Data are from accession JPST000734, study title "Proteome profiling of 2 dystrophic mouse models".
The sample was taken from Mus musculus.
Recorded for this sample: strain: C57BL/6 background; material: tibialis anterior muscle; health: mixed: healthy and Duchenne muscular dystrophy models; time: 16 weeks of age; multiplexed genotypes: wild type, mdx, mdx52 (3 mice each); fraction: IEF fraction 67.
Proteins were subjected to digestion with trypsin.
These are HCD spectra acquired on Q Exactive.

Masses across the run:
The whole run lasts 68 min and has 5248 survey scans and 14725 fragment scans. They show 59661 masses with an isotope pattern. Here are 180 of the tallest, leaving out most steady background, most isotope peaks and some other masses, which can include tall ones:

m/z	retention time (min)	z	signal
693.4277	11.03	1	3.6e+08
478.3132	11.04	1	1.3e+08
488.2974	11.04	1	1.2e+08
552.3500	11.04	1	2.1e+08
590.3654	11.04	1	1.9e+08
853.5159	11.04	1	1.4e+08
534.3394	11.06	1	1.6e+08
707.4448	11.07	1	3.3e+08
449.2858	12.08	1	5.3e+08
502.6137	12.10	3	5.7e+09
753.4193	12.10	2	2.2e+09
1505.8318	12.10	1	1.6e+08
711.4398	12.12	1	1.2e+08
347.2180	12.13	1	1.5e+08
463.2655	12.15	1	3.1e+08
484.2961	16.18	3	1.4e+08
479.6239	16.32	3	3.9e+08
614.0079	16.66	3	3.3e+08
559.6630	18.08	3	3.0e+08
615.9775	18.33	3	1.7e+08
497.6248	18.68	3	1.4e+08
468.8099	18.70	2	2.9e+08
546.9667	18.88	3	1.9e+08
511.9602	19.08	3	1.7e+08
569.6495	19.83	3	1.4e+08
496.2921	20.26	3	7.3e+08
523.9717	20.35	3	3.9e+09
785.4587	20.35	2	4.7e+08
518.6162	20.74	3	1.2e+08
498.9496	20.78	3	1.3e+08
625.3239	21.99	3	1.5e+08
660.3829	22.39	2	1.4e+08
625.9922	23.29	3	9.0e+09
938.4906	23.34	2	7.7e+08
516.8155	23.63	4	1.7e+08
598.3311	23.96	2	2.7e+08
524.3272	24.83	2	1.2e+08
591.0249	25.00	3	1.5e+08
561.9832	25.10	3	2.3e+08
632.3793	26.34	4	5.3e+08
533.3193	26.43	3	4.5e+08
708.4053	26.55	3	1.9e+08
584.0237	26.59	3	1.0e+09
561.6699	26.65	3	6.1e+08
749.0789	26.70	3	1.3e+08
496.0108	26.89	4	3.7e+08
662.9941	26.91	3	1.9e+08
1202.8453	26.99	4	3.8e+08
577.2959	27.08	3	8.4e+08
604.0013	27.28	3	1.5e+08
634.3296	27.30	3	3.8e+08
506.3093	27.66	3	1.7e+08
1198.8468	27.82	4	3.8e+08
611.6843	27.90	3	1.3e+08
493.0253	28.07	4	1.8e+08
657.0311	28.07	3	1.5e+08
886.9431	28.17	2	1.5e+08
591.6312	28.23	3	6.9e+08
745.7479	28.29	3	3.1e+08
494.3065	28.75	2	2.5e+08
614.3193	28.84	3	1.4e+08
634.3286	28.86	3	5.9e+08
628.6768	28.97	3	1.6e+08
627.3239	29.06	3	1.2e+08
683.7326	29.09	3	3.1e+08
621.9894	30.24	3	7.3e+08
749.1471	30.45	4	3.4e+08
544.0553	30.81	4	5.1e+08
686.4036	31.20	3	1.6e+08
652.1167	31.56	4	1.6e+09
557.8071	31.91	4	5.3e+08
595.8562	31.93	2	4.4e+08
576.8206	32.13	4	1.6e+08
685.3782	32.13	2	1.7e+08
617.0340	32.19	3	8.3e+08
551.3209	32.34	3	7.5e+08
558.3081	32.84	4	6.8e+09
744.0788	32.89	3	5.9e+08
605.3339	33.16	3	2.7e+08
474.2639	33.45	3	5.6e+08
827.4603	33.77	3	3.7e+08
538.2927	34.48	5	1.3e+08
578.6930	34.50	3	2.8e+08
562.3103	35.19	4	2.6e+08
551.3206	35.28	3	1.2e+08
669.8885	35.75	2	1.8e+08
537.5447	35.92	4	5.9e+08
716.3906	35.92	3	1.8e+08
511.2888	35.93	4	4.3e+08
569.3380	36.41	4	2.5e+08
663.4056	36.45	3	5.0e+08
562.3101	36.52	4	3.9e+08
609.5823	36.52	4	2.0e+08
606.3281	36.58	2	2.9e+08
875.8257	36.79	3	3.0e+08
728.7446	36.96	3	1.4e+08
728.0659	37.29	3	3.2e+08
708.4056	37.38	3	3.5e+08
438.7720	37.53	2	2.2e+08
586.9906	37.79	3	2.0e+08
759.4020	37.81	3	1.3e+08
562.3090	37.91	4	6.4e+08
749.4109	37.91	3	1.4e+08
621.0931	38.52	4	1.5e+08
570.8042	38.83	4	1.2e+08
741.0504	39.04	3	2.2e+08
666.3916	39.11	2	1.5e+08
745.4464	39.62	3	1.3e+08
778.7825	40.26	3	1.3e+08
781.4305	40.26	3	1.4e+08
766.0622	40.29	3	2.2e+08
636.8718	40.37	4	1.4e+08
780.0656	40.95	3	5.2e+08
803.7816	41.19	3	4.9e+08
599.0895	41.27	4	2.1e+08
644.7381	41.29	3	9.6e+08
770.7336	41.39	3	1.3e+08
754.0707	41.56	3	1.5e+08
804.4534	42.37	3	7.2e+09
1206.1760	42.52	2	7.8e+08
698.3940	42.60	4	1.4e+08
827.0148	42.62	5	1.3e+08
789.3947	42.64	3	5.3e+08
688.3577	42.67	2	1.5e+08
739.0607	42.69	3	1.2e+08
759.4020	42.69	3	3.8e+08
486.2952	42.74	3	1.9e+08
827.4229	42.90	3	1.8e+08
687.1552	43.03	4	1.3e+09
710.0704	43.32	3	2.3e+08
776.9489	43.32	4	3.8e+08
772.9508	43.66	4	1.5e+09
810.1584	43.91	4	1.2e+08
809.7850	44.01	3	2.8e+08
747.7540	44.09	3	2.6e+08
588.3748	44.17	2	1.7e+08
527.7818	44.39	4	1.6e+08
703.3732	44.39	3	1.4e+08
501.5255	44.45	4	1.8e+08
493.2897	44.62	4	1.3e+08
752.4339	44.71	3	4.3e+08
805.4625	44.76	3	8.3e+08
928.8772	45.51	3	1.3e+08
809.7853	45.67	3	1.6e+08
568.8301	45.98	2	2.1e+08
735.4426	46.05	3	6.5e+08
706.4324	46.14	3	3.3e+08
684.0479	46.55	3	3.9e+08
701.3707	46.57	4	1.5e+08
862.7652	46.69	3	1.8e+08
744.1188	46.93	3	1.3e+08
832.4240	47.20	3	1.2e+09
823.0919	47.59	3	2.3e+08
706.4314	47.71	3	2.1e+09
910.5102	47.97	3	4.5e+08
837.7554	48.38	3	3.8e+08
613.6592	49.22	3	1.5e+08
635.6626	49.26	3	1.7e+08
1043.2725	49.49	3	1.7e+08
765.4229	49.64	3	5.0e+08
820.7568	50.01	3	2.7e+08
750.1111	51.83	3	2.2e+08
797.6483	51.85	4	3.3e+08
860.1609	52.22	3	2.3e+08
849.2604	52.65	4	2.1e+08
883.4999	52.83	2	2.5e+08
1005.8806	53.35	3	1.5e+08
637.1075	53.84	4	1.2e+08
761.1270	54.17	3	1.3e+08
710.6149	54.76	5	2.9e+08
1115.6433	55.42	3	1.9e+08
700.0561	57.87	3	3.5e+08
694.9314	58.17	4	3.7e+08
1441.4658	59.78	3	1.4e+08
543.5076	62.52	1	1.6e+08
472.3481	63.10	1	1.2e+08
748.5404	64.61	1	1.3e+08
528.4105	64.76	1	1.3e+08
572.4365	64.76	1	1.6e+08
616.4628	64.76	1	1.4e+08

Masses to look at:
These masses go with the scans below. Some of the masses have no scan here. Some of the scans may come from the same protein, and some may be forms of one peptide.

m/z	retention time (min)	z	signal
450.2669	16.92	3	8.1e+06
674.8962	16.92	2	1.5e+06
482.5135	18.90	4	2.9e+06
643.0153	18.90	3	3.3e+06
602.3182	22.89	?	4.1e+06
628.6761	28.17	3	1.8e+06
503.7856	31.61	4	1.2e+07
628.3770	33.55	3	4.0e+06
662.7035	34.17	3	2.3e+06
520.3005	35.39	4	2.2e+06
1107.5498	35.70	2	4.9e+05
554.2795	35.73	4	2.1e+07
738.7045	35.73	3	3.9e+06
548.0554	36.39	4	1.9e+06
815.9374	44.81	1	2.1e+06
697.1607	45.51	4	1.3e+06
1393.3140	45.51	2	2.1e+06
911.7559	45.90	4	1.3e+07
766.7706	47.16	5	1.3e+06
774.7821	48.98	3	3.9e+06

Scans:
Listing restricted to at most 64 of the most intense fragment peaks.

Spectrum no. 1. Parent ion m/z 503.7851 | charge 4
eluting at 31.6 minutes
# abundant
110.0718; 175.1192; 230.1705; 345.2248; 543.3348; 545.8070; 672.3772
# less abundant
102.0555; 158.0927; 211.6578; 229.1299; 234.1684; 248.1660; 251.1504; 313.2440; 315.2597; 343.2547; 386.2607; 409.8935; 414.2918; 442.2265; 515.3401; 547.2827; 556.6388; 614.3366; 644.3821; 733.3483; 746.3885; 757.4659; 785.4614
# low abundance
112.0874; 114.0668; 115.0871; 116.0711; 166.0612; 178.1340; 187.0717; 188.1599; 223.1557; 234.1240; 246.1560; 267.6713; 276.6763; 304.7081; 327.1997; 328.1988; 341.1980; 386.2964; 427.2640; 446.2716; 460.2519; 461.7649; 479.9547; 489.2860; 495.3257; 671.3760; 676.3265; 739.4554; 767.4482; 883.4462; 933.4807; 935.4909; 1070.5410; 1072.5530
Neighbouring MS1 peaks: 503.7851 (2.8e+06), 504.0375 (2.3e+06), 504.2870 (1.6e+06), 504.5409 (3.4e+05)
Likeliest peptide: [+229.1629]-LAEELHK[+229.1629]GESDVAR
Estimated confidence: very strong
Runners-up: none
From: MMS19 nucleotide excision repair protein homolog (Mms19, Q9D071)
Annotated peaks: 175.12 (y_1), 246.16 (y_2), 345.22 (y_3), 460.25 (y_4), 547.28 (y_5), 676.33 (y_6), 733.35 (y_7), 545.81 (y_8^2), 614.34 (y_9^2), 409.89 (y_9^3), 343.25 (b_1), 414.29 (b_2), 543.33 (b_3), 672.38 (b_4), 785.46 (b_5), 461.76 (b_6^2), 427.26 (b_7^3), 446.27 (b_8^3), 489.29 (b_9^3), 556.64 (b_11^3), 158.09 (y_1-NH3), 229.13 (y_2-NH3), 328.20 (y_3-NH3), 767.45 (b_5-H2O), 315.26 (a_1), 386.30 (a_2), 515.34 (a_3), 644.38 (a_4), 757.47 (a_5), 671.38 (precursor^3), 187.07 (int GE), 223.16 (int LH-CO), 251.15 (int LH), 495.33 (int HK[+229.1629]), 102.06 (imm(E)), 110.07 (imm(H)), 112.09 (imm(R-NH3)), 230.17 (intact tag)

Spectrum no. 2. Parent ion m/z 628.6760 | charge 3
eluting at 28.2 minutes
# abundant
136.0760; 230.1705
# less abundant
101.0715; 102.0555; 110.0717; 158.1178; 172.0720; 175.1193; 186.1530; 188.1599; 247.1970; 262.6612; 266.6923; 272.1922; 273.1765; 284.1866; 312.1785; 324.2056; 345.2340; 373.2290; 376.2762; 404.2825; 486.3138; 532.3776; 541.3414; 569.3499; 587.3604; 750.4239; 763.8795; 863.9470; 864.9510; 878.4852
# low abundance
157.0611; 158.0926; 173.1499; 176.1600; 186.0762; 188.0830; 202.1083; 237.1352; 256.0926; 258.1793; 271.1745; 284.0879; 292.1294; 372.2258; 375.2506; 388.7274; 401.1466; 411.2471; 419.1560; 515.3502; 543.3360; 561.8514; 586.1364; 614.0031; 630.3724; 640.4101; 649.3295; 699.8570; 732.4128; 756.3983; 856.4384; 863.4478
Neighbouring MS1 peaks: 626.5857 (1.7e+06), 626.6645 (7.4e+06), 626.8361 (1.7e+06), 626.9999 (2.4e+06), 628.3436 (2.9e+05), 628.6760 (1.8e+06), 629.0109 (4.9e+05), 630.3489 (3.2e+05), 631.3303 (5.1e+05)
Likeliest peptide: [+229.1629]-E[+14.0157]LTYQSE[+14.0157]EDRK[+229.1629]
Estimated confidence: moderate
Runners-up: [+229.1629]-E[+14.0157]LTYQSEE[+14.0157]DRK[+229.1629], very weak
These differ only in where the modification sits.
From: Myosin-3 (Myh3, P13541)
Annotated peaks for the first candidate: 376.28 (y_1), 532.38 (y_2), 266.69 (y_2^2), 324.21 (y_3^2), 388.73 (y_4^2), 649.33 (y_8^2), 699.86 (y_9^2), 756.40 (y_10^2), 373.23 (b_1), 486.31 (b_2), 587.36 (b_3), 750.42 (b_4), 878.49 (b_5), 515.35 (y_2-NH3), 258.18 (y_2-NH3^2), 630.37 (y_3-NH3), 569.35 (b_3-H2O), 732.41 (b_4-H2O), 345.23 (a_1), 101.07 (imm(Q)), 102.06 (imm(E)), 136.08 (imm(Y)), 230.17 (intact tag)

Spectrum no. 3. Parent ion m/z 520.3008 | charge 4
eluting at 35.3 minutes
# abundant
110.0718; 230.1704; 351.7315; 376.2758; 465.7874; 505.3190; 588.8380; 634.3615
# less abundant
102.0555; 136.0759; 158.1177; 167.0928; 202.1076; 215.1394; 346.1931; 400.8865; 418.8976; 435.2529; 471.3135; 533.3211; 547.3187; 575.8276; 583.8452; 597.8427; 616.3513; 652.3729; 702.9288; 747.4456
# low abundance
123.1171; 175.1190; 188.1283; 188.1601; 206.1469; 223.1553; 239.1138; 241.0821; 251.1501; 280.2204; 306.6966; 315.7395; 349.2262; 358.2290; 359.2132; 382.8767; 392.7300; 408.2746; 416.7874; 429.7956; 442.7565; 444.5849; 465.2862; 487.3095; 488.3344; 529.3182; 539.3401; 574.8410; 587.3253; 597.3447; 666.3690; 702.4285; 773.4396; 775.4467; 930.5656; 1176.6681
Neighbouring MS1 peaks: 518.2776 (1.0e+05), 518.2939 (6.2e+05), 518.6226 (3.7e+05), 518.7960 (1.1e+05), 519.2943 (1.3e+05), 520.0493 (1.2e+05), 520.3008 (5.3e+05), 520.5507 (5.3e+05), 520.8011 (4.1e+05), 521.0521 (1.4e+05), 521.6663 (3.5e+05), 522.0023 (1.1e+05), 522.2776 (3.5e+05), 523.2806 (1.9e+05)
Likeliest peptide: [+229.1629]-K[+229.1629]DLDYTHLEEK[+229.1629]
Estimated confidence: very strong
Runners-up: none
From: Early endosome antigen 1 (Eea1, Q8BL66)
Annotated peaks: 376.28 (y_1), 505.32 (y_2), 634.36 (y_3), 747.45 (y_4), 442.76 (y_5^2), 351.73 (b_2^2), 408.27 (b_3^2), 930.57 (b_4), 465.79 (b_4^2), 547.32 (b_5^2), 597.84 (b_6^2), 666.37 (b_7^2), 444.58 (b_7^3), 487.31 (y_2-H2O), 616.35 (y_3-H2O), 1176.67 (b_6-H2O), 588.84 (b_6-H2O^2), 223.16 (int HL-CO), 239.11 (int TH), 251.15 (int HL), 102.06 (imm(E)), 110.07 (imm(H)), 136.08 (imm(Y)), 230.17 (intact tag)

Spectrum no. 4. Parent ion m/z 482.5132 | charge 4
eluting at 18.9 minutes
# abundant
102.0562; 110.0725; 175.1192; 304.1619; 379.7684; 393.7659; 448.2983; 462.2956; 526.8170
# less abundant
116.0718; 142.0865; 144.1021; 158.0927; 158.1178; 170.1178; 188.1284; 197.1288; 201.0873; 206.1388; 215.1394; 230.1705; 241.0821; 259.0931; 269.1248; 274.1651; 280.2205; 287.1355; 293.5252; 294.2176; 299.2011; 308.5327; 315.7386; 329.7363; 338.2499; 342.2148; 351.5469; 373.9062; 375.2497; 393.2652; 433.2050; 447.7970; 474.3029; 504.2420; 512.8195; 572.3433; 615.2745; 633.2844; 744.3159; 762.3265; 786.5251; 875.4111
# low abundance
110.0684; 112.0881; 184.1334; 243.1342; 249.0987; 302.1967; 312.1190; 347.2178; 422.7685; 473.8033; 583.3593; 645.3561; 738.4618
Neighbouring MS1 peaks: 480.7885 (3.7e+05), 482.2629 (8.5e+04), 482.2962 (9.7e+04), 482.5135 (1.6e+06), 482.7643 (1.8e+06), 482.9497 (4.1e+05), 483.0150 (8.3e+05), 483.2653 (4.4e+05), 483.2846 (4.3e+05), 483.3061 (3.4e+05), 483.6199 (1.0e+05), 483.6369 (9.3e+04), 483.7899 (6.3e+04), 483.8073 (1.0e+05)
Likeliest peptide: [+229.1629]-K[+229.1629]AQHELEEAEER
Estimated confidence: very strong
Runners-up: none
From: Myosin-3 (Myh3, P13541)
Annotated peaks: 175.12 (y_1), 304.16 (y_2), 433.21 (y_3), 504.24 (y_4), 633.28 (y_5), 762.33 (y_6), 875.41 (y_7), 294.22 (b_1^2), 329.74 (b_2^2), 786.53 (b_3), 393.77 (b_3^2), 462.30 (b_4^2), 308.53 (b_4^3), 526.82 (b_5^2), 351.55 (b_5^3), 583.36 (b_6^2), 158.09 (y_1-NH3), 287.14 (y_2-NH3), 615.27 (y_5-H2O), 744.32 (y_6-H2O), 201.09 (int EA), 215.14 (int EL-CO), 241.08 (int EE-H2O), 243.13 (int EL), 259.09 (int EE), 102.06 (imm(E)), 110.07 (imm(H)), 112.09 (imm(R-NH3)), 230.17 (intact tag)

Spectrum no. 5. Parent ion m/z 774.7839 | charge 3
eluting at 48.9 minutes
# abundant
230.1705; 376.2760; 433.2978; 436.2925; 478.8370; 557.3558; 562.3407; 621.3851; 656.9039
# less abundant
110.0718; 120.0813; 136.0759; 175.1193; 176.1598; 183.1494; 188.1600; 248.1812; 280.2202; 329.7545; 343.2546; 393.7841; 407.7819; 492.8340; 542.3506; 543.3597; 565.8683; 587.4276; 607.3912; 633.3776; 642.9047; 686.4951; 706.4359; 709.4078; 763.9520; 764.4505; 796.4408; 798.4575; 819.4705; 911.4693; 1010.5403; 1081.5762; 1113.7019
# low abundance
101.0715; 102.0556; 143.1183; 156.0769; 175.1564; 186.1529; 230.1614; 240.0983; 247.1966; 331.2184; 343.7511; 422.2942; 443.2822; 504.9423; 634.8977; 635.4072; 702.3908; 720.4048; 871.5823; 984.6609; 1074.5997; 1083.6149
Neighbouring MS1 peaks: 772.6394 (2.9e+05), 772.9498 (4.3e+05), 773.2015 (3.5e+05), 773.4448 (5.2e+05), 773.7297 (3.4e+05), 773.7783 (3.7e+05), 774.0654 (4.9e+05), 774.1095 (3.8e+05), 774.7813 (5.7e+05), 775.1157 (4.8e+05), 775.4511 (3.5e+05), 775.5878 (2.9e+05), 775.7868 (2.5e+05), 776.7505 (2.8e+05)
Likeliest peptide: [+229.1629]-K[+229.1629]VQGLEQAVDSFEGK[+229.1629]
Estimated confidence: very strong
Runners-up: none
From: BAG family molecular chaperone regulator 3 (Bag3, Q9JLV1)
Annotated peaks: 376.28 (y_1), 433.30 (y_2), 562.34 (y_3), 709.41 (y_4), 796.44 (y_5), 911.47 (y_6), 1010.54 (y_7), 1081.58 (y_8), 587.43 (b_1), 686.50 (b_2), 343.75 (b_2^2), 407.78 (b_3^2), 871.58 (b_4), 436.29 (b_4^2), 984.66 (b_5), 492.83 (b_5^2), 1113.70 (b_6), 557.36 (b_6^2), 621.39 (b_7^2), 656.90 (b_8^2), 706.44 (b_9^2), 763.95 (b_10^2), 798.46 (b_11-H2O^2), 101.07 (imm(Q)), 102.06 (imm(E)), 120.08 (imm(F)), 230.17 (intact tag), 764.45 (b_10^2 M+1)

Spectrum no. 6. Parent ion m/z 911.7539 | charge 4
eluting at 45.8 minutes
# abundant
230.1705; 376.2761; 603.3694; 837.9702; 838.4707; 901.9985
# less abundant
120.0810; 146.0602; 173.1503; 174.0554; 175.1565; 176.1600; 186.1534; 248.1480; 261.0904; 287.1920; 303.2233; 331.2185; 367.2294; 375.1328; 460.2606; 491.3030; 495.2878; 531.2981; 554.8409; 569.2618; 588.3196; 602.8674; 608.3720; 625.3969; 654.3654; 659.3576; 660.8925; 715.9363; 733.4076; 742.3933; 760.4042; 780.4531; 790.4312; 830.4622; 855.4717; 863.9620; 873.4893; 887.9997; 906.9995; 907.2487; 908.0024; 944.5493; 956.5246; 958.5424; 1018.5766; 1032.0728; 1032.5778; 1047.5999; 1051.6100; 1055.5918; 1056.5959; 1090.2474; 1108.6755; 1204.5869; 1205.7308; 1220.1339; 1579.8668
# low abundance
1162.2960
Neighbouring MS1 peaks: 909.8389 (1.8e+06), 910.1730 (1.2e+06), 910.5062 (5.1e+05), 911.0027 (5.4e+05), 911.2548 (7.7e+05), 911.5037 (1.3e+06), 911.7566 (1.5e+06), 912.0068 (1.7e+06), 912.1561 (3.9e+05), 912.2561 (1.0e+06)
Likeliest peptide: [+229.1629]-TESGATLTVK[+229.1629]EDQVFP[+15.9949]M[+15.9949]NPPK[+229.1629]YDK[+229.1629]
Estimated confidence: weak
Runners-up: none
From: Myosin-8 (Myh8, P13542), if the peptide is right
Annotated peaks: 376.28 (y_1), 491.30 (y_2), 654.37 (y_3), 1108.68 (y_5), 554.84 (y_5^2), 1205.73 (y_6), 603.37 (y_6^2), 1579.87 (y_9), 790.43 (y_9^2), 863.96 (y_10^2), 331.22 (b_1), 460.26 (b_2), 1220.13 (b_18^2), 1090.25 (b_23^3), 303.22 (a_1), 907.25 (precursor-H2O^4), 375.13 (int P[+15.9949]M[+15.9949]N), 733.41 (int PK[+229.1629]YD), 830.46 (int PPK[+229.1629]YD), 120.08 (imm(F)), 230.17 (intact tag)

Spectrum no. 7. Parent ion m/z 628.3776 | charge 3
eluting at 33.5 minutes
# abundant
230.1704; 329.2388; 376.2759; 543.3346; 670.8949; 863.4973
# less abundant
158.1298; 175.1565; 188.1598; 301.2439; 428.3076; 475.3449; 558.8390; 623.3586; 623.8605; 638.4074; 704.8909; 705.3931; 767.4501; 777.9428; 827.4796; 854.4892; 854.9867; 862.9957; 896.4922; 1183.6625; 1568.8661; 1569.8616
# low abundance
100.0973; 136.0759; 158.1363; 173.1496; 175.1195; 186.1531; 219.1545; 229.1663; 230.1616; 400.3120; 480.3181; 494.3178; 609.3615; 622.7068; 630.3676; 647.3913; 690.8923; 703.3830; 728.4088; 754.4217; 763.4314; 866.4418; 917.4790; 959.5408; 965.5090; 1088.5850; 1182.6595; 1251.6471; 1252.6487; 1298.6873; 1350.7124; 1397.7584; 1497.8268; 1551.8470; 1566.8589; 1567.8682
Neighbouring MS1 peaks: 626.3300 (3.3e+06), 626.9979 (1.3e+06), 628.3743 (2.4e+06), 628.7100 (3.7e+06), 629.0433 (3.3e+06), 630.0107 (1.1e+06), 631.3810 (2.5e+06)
Likeliest peptide: [+229.1629]-VVDSK[+229.1629]EEYVK[+229.1629]
Estimated confidence: very strong
Runners-up: none
From: Myosin-3 (Myh3, P13541)
Annotated peaks: 376.28 (y_1), 475.34 (y_2), 638.41 (y_3), 767.45 (y_4), 896.49 (y_5), 670.89 (y_7^2), 728.41 (y_8^2), 777.94 (y_9^2), 329.24 (b_1), 428.31 (b_2), 543.33 (b_3), 630.37 (b_4), 494.32 (b_5^2), 558.84 (b_6^2), 623.36 (b_7^2), 704.89 (b_8^2), 754.42 (b_9^2), 301.24 (a_1), 400.31 (a_2), 703.38 (int SK[+229.1629]EE), 136.08 (imm(Y)), 230.17 (intact tag), 623.86 (b_7^2 M+1), 705.39 (b_8^2 M+1)

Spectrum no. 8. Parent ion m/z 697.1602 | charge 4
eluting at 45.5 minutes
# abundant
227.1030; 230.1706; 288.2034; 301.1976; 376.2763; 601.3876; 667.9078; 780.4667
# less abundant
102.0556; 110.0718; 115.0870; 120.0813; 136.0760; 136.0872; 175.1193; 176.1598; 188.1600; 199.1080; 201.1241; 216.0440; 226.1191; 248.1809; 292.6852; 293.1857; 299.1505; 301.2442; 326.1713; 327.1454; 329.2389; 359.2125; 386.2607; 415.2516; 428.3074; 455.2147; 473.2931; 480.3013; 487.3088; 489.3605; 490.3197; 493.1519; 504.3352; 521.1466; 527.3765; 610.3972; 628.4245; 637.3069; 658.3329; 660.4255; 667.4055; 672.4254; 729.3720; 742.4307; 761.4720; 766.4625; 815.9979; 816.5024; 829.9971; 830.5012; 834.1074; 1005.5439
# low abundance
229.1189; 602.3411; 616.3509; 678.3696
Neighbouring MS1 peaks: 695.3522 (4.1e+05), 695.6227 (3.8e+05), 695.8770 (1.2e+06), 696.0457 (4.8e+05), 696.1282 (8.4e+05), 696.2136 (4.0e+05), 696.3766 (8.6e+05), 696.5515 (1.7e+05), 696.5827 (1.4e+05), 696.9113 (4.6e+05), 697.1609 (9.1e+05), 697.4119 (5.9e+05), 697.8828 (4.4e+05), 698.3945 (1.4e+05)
Likeliest peptide: [+229.1629]-VVVTAYK[+229.1629]DPQVPEVEAPQK[+229.1629] at M+1
Estimated confidence: very strong
Runners-up: none
From: Microtubule-associated protein (Map4, A0A0G2JFH2)
Annotated peaks: 376.28 (y_1), 504.34 (y_2), 601.39 (y_3), 301.20 (y_3^2), 672.43 (y_4), 329.24 (b_1), 428.31 (b_2), 527.38 (b_3), 628.42 (b_4), 610.40 (b_7^2), 667.91 (b_8^2), 780.47 (b_10^2), 830.00 (b_11^2), 487.31 (y_2-NH3), 292.69 (y_3-NH3^2), 301.24 (a_1), 199.11 (int PE-CO), 201.12 (int VT), 226.12 (int PQ), 227.10 (int PE), 229.12 (int EV), 326.17 (int VPE), 455.21 (int PEVE), 473.29 (int K[+229.1629]D), 102.06 (imm(E)), 136.08 (imm(Y)), 230.17 (intact tag), 293.19 (y_3-NH3^2 M+1), 830.50 (b_11^2 M+1)

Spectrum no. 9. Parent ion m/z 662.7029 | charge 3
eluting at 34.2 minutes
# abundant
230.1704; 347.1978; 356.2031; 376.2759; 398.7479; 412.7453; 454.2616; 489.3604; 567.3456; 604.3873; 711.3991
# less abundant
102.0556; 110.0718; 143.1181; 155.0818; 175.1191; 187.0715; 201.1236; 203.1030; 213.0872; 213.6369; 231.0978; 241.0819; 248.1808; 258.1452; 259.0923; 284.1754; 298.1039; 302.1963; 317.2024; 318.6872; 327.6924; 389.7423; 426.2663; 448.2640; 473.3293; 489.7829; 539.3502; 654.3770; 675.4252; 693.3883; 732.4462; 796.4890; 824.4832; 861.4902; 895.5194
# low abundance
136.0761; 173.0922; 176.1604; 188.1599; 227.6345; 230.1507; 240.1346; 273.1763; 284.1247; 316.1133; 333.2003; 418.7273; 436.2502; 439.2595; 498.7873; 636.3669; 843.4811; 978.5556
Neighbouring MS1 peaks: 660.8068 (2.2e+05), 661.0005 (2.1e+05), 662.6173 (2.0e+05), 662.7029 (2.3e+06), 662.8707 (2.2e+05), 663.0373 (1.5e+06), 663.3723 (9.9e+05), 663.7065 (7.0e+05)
Likeliest peptide: [+229.1629]-SHISGIATEEGADLK[+229.1629]
Estimated confidence: very strong
Runners-up: none
From: Microtubule-associated protein (Map4, A0A0G2JFH2)
Annotated peaks: 376.28 (y_1), 489.36 (y_2), 604.39 (y_3), 675.43 (y_4), 732.45 (y_5), 861.49 (y_6), 317.20 (b_1), 454.26 (b_2), 227.63 (b_2^2), 567.35 (b_3), 284.18 (b_3^2), 654.38 (b_4), 327.69 (b_4^2), 711.40 (b_5), 356.20 (b_5^2), 824.48 (b_6), 412.75 (b_6^2), 895.52 (b_7), 448.26 (b_7^2), 498.79 (b_8^2), 843.48 (y_6-H2O), 436.25 (b_2-H2O), 636.37 (b_4-H2O), 318.69 (b_4-H2O^2), 693.39 (b_5-H2O), 347.20 (b_5-H2O^2), 439.26 (b_7-H2O^2), 978.56 (b_8-H2O), 489.78 (b_8-H2O^2), 426.27 (a_2), 539.35 (a_3), 796.49 (a_6), 155.08 (int AT-H2O), 173.09 (int AT), 187.07 (int EG), 201.12 (int IS), 203.10 (int TE-CO), 213.09 (int TE-H2O), 231.10 (int TE), 240.13 (int ISG-H2O), 241.08 (int EE-H2O), 258.15 (int ISG), 259.09 (int EE), 298.10 (int EEG-H2O), 316.11 (int EEG), 102.06 (imm(E)), 110.07 (imm(H)), 230.17 (intact tag)

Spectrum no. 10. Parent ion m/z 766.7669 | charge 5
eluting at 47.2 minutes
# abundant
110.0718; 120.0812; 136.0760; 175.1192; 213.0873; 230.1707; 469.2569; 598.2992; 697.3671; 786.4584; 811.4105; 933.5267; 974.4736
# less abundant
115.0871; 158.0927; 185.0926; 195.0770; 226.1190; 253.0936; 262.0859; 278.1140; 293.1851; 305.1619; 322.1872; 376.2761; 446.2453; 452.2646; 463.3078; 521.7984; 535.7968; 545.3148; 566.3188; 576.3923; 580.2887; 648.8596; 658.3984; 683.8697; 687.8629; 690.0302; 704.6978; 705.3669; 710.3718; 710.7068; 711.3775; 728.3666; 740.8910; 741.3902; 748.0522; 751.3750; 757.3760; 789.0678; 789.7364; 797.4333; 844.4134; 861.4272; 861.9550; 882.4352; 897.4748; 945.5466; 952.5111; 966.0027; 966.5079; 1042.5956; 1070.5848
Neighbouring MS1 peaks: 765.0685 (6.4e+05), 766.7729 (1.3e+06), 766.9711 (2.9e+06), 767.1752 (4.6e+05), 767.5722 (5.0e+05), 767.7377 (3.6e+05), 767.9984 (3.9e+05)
Likeliest peptide: [+229.1629]-ESVLQFHPQANIEAHHDSIM[+15.9949]NPDYNVEFFR
Estimated confidence: strong
Runners-up: none
From: SUMO-activating enzyme subunit 2 (Uba2, Q9Z1F9)
Annotated peaks: 175.12 (y_1), 322.19 (y_2), 469.26 (y_3), 598.30 (y_4), 697.37 (y_5), 811.41 (y_6), 974.47 (y_7), 446.25 (b_2), 545.31 (b_3), 658.40 (b_4), 786.46 (b_5), 933.53 (b_6), 1070.58 (b_7), 535.80 (b_7^2), 683.87 (b_10^2), 740.89 (b_11^2), 797.43 (b_12^2), 861.96 (b_13^2), 897.47 (b_14^2), 966.00 (b_15^2), 690.03 (b_16^3), 728.37 (b_17^3), 757.38 (b_18^3), 158.09 (y_1-NH3), 305.16 (y_2-NH3), 580.29 (y_4-H2O), 1042.60 (a_7), 185.09 (int PD-CO), 213.09 (int PD), 226.12 (int PQ), 253.09 (int HD), 262.09 (int M[+15.9949]N), 278.11 (int YN), 110.07 (imm(H)), 120.08 (imm(F)), 136.08 (imm(Y)), 230.17 (intact tag), 741.39 (b_11^2 M+1), 966.51 (b_15^2 M+1)

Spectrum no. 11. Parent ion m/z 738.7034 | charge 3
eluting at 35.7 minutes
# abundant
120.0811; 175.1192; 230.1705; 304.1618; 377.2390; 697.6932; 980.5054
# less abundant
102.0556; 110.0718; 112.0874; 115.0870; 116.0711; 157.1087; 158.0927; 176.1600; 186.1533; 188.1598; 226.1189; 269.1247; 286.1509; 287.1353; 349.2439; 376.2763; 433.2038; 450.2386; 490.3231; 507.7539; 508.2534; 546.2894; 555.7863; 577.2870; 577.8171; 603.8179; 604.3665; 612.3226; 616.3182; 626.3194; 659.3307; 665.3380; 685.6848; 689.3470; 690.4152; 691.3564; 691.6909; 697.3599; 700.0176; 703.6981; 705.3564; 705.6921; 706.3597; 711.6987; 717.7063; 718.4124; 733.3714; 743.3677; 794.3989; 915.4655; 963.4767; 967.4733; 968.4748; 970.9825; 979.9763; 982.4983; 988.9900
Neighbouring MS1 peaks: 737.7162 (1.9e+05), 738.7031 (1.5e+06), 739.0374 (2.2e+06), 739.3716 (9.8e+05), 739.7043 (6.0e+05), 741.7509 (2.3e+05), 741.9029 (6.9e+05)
Likeliest peptide: [+229.1629]-FLNNFDRDM[+15.9949]NRLEER
Estimated confidence: very strong
Runners-up: none
From: 1,4-alpha-glucan-branching enzyme (Gbe1, Q9D6Y9)
Annotated peaks: 175.12 (y_1), 304.16 (y_2), 433.20 (y_3), 546.29 (y_4), 963.48 (y_7), 377.24 (b_1), 490.32 (b_2), 604.37 (b_3), 718.41 (b_4), 980.51 (b_6), 626.32 (b_8^2), 157.11 (y_1-H2O), 158.09 (y_1-NH3), 286.15 (y_2-H2O), 287.14 (y_2-NH3), 349.24 (a_1), 690.42 (a_4), 102.06 (imm(E)), 112.09 (imm(R-NH3)), 120.08 (imm(F)), 230.17 (intact tag)

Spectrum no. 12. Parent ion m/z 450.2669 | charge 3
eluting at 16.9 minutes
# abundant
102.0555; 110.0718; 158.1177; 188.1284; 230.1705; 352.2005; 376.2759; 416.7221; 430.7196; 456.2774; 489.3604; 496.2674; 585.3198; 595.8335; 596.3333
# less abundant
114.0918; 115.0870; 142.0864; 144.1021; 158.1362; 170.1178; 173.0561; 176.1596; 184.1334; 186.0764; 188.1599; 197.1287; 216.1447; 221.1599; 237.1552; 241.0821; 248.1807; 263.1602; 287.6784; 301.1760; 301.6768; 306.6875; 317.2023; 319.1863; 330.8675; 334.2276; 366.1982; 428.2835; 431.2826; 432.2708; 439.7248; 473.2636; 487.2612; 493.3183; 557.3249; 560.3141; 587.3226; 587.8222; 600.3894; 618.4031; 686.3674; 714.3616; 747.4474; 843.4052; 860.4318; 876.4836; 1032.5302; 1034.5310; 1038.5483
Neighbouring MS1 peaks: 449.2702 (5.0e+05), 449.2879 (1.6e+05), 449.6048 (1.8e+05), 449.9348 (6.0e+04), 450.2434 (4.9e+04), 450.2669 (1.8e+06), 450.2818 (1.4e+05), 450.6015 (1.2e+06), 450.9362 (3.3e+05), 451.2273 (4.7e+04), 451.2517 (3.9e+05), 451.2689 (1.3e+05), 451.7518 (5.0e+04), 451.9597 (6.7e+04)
Likeliest peptide: [+229.1629]-SREEELK[+229.1629]
Estimated confidence: very strong
Runners-up: none
From: MMS19 nucleotide excision repair protein homolog (Mms19, Q9D071)
Annotated peaks: 376.28 (y_1), 489.36 (y_2), 618.40 (y_3), 747.45 (y_4), 876.48 (y_5), 317.20 (b_1), 237.16 (b_2^2), 301.68 (b_3^2), 366.20 (b_4^2), 860.43 (b_5), 430.72 (b_5^2), 487.26 (b_6^2), 600.39 (y_3-H2O), 456.28 (b_2-NH3), 585.32 (b_3-NH3), 714.36 (b_4-NH3), 843.41 (b_5-NH3), 102.06 (imm(E)), 230.17 (intact tag)

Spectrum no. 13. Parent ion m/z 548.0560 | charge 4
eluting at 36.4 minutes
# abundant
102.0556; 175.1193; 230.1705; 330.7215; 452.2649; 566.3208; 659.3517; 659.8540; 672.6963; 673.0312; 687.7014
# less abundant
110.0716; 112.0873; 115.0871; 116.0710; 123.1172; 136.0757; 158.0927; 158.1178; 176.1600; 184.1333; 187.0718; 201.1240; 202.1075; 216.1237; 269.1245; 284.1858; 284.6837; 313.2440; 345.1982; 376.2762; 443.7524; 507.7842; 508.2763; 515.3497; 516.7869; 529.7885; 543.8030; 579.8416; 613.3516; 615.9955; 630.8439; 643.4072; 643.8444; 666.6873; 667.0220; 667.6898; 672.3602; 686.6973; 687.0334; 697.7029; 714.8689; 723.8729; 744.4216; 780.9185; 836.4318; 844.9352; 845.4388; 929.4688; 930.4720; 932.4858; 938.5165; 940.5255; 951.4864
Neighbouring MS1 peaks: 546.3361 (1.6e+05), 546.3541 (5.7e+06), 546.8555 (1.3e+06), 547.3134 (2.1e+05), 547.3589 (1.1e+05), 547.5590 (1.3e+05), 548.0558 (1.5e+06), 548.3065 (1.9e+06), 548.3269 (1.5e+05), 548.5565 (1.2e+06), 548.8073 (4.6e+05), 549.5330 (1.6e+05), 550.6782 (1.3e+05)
Likeliest peptide: no confident match

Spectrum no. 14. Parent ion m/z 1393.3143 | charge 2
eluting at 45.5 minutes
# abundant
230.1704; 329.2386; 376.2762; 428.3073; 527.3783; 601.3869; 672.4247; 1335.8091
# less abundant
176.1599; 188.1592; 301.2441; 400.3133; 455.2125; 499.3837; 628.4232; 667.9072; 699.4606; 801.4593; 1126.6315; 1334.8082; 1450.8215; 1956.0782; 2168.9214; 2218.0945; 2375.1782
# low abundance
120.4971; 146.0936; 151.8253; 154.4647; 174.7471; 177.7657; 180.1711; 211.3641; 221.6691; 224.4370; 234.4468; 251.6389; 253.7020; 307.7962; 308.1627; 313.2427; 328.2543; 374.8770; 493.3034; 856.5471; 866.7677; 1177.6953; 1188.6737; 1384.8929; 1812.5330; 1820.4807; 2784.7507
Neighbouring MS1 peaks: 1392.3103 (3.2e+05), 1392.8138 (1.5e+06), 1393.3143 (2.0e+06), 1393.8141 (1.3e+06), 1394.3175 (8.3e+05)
Likeliest peptide: [+229.1629]-VVVTAYK[+229.1629]DPQVPEVEAPQK[+229.1629] at M+1
Estimated confidence: very strong
Runners-up: none
From: Microtubule-associated protein (Map4, A0A0G2JFH2)
Annotated peaks: 376.28 (y_1), 601.39 (y_3), 672.42 (y_4), 1126.63 (y_8), 1450.82 (y_11), 329.24 (b_1), 428.31 (b_2), 527.38 (b_3), 628.42 (b_4), 699.46 (b_5), 1334.81 (b_8), 301.24 (a_1), 400.31 (a_2), 499.38 (a_3), 455.21 (int PEVE), 230.17 (intact tag), 1335.81 (b_8 M+1)

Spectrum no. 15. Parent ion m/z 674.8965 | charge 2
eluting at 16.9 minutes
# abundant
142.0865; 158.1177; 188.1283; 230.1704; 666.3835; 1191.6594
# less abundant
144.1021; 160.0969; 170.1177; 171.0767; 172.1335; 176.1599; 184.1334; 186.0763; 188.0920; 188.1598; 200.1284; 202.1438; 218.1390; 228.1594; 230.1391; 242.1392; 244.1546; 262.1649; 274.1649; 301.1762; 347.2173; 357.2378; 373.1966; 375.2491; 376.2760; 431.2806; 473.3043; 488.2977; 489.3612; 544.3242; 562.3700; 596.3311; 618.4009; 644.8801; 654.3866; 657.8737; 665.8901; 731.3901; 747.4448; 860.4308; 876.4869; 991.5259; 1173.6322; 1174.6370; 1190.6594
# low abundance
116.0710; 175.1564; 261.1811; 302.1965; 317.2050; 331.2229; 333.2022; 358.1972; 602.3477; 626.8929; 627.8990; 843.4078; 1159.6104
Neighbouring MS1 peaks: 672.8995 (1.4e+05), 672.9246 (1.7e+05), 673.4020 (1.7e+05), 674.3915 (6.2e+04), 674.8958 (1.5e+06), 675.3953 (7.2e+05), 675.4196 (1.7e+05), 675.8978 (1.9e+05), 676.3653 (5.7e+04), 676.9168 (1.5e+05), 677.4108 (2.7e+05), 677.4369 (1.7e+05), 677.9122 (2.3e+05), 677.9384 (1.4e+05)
Same neutral mass as scan 12, at another charge and at about the same time. The peaks in common include that scan's b_1, b_5, y_1, y_2, y_3, y_4 and y_5.
Likeliest peptide: [+229.1629]-SREEELK[+229.1629]
Estimated confidence: very strong
Runners-up: none
From: MMS19 nucleotide excision repair protein homolog (Mms19, Q9D071)
Annotated peaks: 376.28 (y_1), 489.36 (y_2), 618.40 (y_3), 747.44 (y_4), 876.49 (y_5), 317.21 (b_1), 473.30 (b_2), 602.35 (b_3), 731.39 (b_4), 860.43 (b_5), 843.41 (b_5-NH3), 665.89 (precursor-H2O^2), 666.38 (precursor-NH3^2), 230.17 (intact tag)

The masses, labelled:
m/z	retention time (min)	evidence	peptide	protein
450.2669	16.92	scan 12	[+229.1629]-SREEELK[+229.1629]	Mms19
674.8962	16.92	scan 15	[+229.1629]-SREEELK[+229.1629]	Mms19
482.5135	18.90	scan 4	[+229.1629]-K[+229.1629]AQHELEEAEER	Myh3
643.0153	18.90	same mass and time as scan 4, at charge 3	[+229.1629]-K[+229.1629]AQHELEEAEER	Myh3
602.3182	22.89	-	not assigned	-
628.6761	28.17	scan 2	[+229.1629]-E[+14.0157]LTYQSE[+14.0157]EDRK[+229.1629] (site uncertain)	Myh3
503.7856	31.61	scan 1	[+229.1629]-LAEELHK[+229.1629]GESDVAR	Mms19
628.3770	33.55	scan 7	[+229.1629]-VVDSK[+229.1629]EEYVK[+229.1629]	Myh3
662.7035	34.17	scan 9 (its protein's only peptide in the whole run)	[+229.1629]-SHISGIATEEGADLK[+229.1629]	Map4 (rests on one peptide)
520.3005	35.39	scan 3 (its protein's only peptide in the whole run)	[+229.1629]-K[+229.1629]DLDYTHLEEK[+229.1629]	Eea1 (rests on one peptide)
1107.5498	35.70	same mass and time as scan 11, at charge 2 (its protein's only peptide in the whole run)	[+229.1629]-FLNNFDRDM[+15.9949]NRLEER	Gbe1 (rests on one peptide)
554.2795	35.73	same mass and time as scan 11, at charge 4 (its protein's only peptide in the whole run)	[+229.1629]-FLNNFDRDM[+15.9949]NRLEER	Gbe1 (rests on one peptide)
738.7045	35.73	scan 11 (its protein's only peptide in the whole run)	[+229.1629]-FLNNFDRDM[+15.9949]NRLEER	Gbe1 (rests on one peptide)
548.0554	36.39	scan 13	not assigned	-
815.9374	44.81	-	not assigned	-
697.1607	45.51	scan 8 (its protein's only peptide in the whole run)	[+229.1629]-VVVTAYK[+229.1629]DPQVPEVEAPQK[+229.1629] at M+1	Map4 (rests on one peptide)
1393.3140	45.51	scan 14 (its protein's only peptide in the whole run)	[+229.1629]-VVVTAYK[+229.1629]DPQVPEVEAPQK[+229.1629] at M+1	Map4 (rests on one peptide)
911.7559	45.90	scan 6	[+229.1629]-TESGATLTVK[+229.1629]EDQVFP[+15.9949]M[+15.9949]NPPK[+229.1629]YDK[+229.1629] (only a guess)	Myh8, if the peptide is right
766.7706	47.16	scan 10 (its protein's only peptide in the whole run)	[+229.1629]-ESVLQFHPQANIEAHHDSIM[+15.9949]NPDYNVEFFR	Uba2 (rests on one peptide)
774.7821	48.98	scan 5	[+229.1629]-K[+229.1629]VQGLEQAVDSFEGK[+229.1629]	Bag3

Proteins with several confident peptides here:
- Scans 1, 12 and 15: 2 peptides of MMS19 nucleotide excision repair protein homolog (Mms19, Q9D071). These scans cover residues 162-168 and 530-543 of its 1031 residues.
- Scans 2, 4 and 7: 3 peptides of Myosin-3 (Myh3, P13541). These scans cover residues 40-49, 1850-1860 and 1899-1910 of its 1940 residues.
- Scans 8, 9 and 14: 2 peptides of Microtubule-associated protein (Map4, A0A0G2JFH2). These scans cover residues 603-617 and 1022-1040 of its 1441 residues.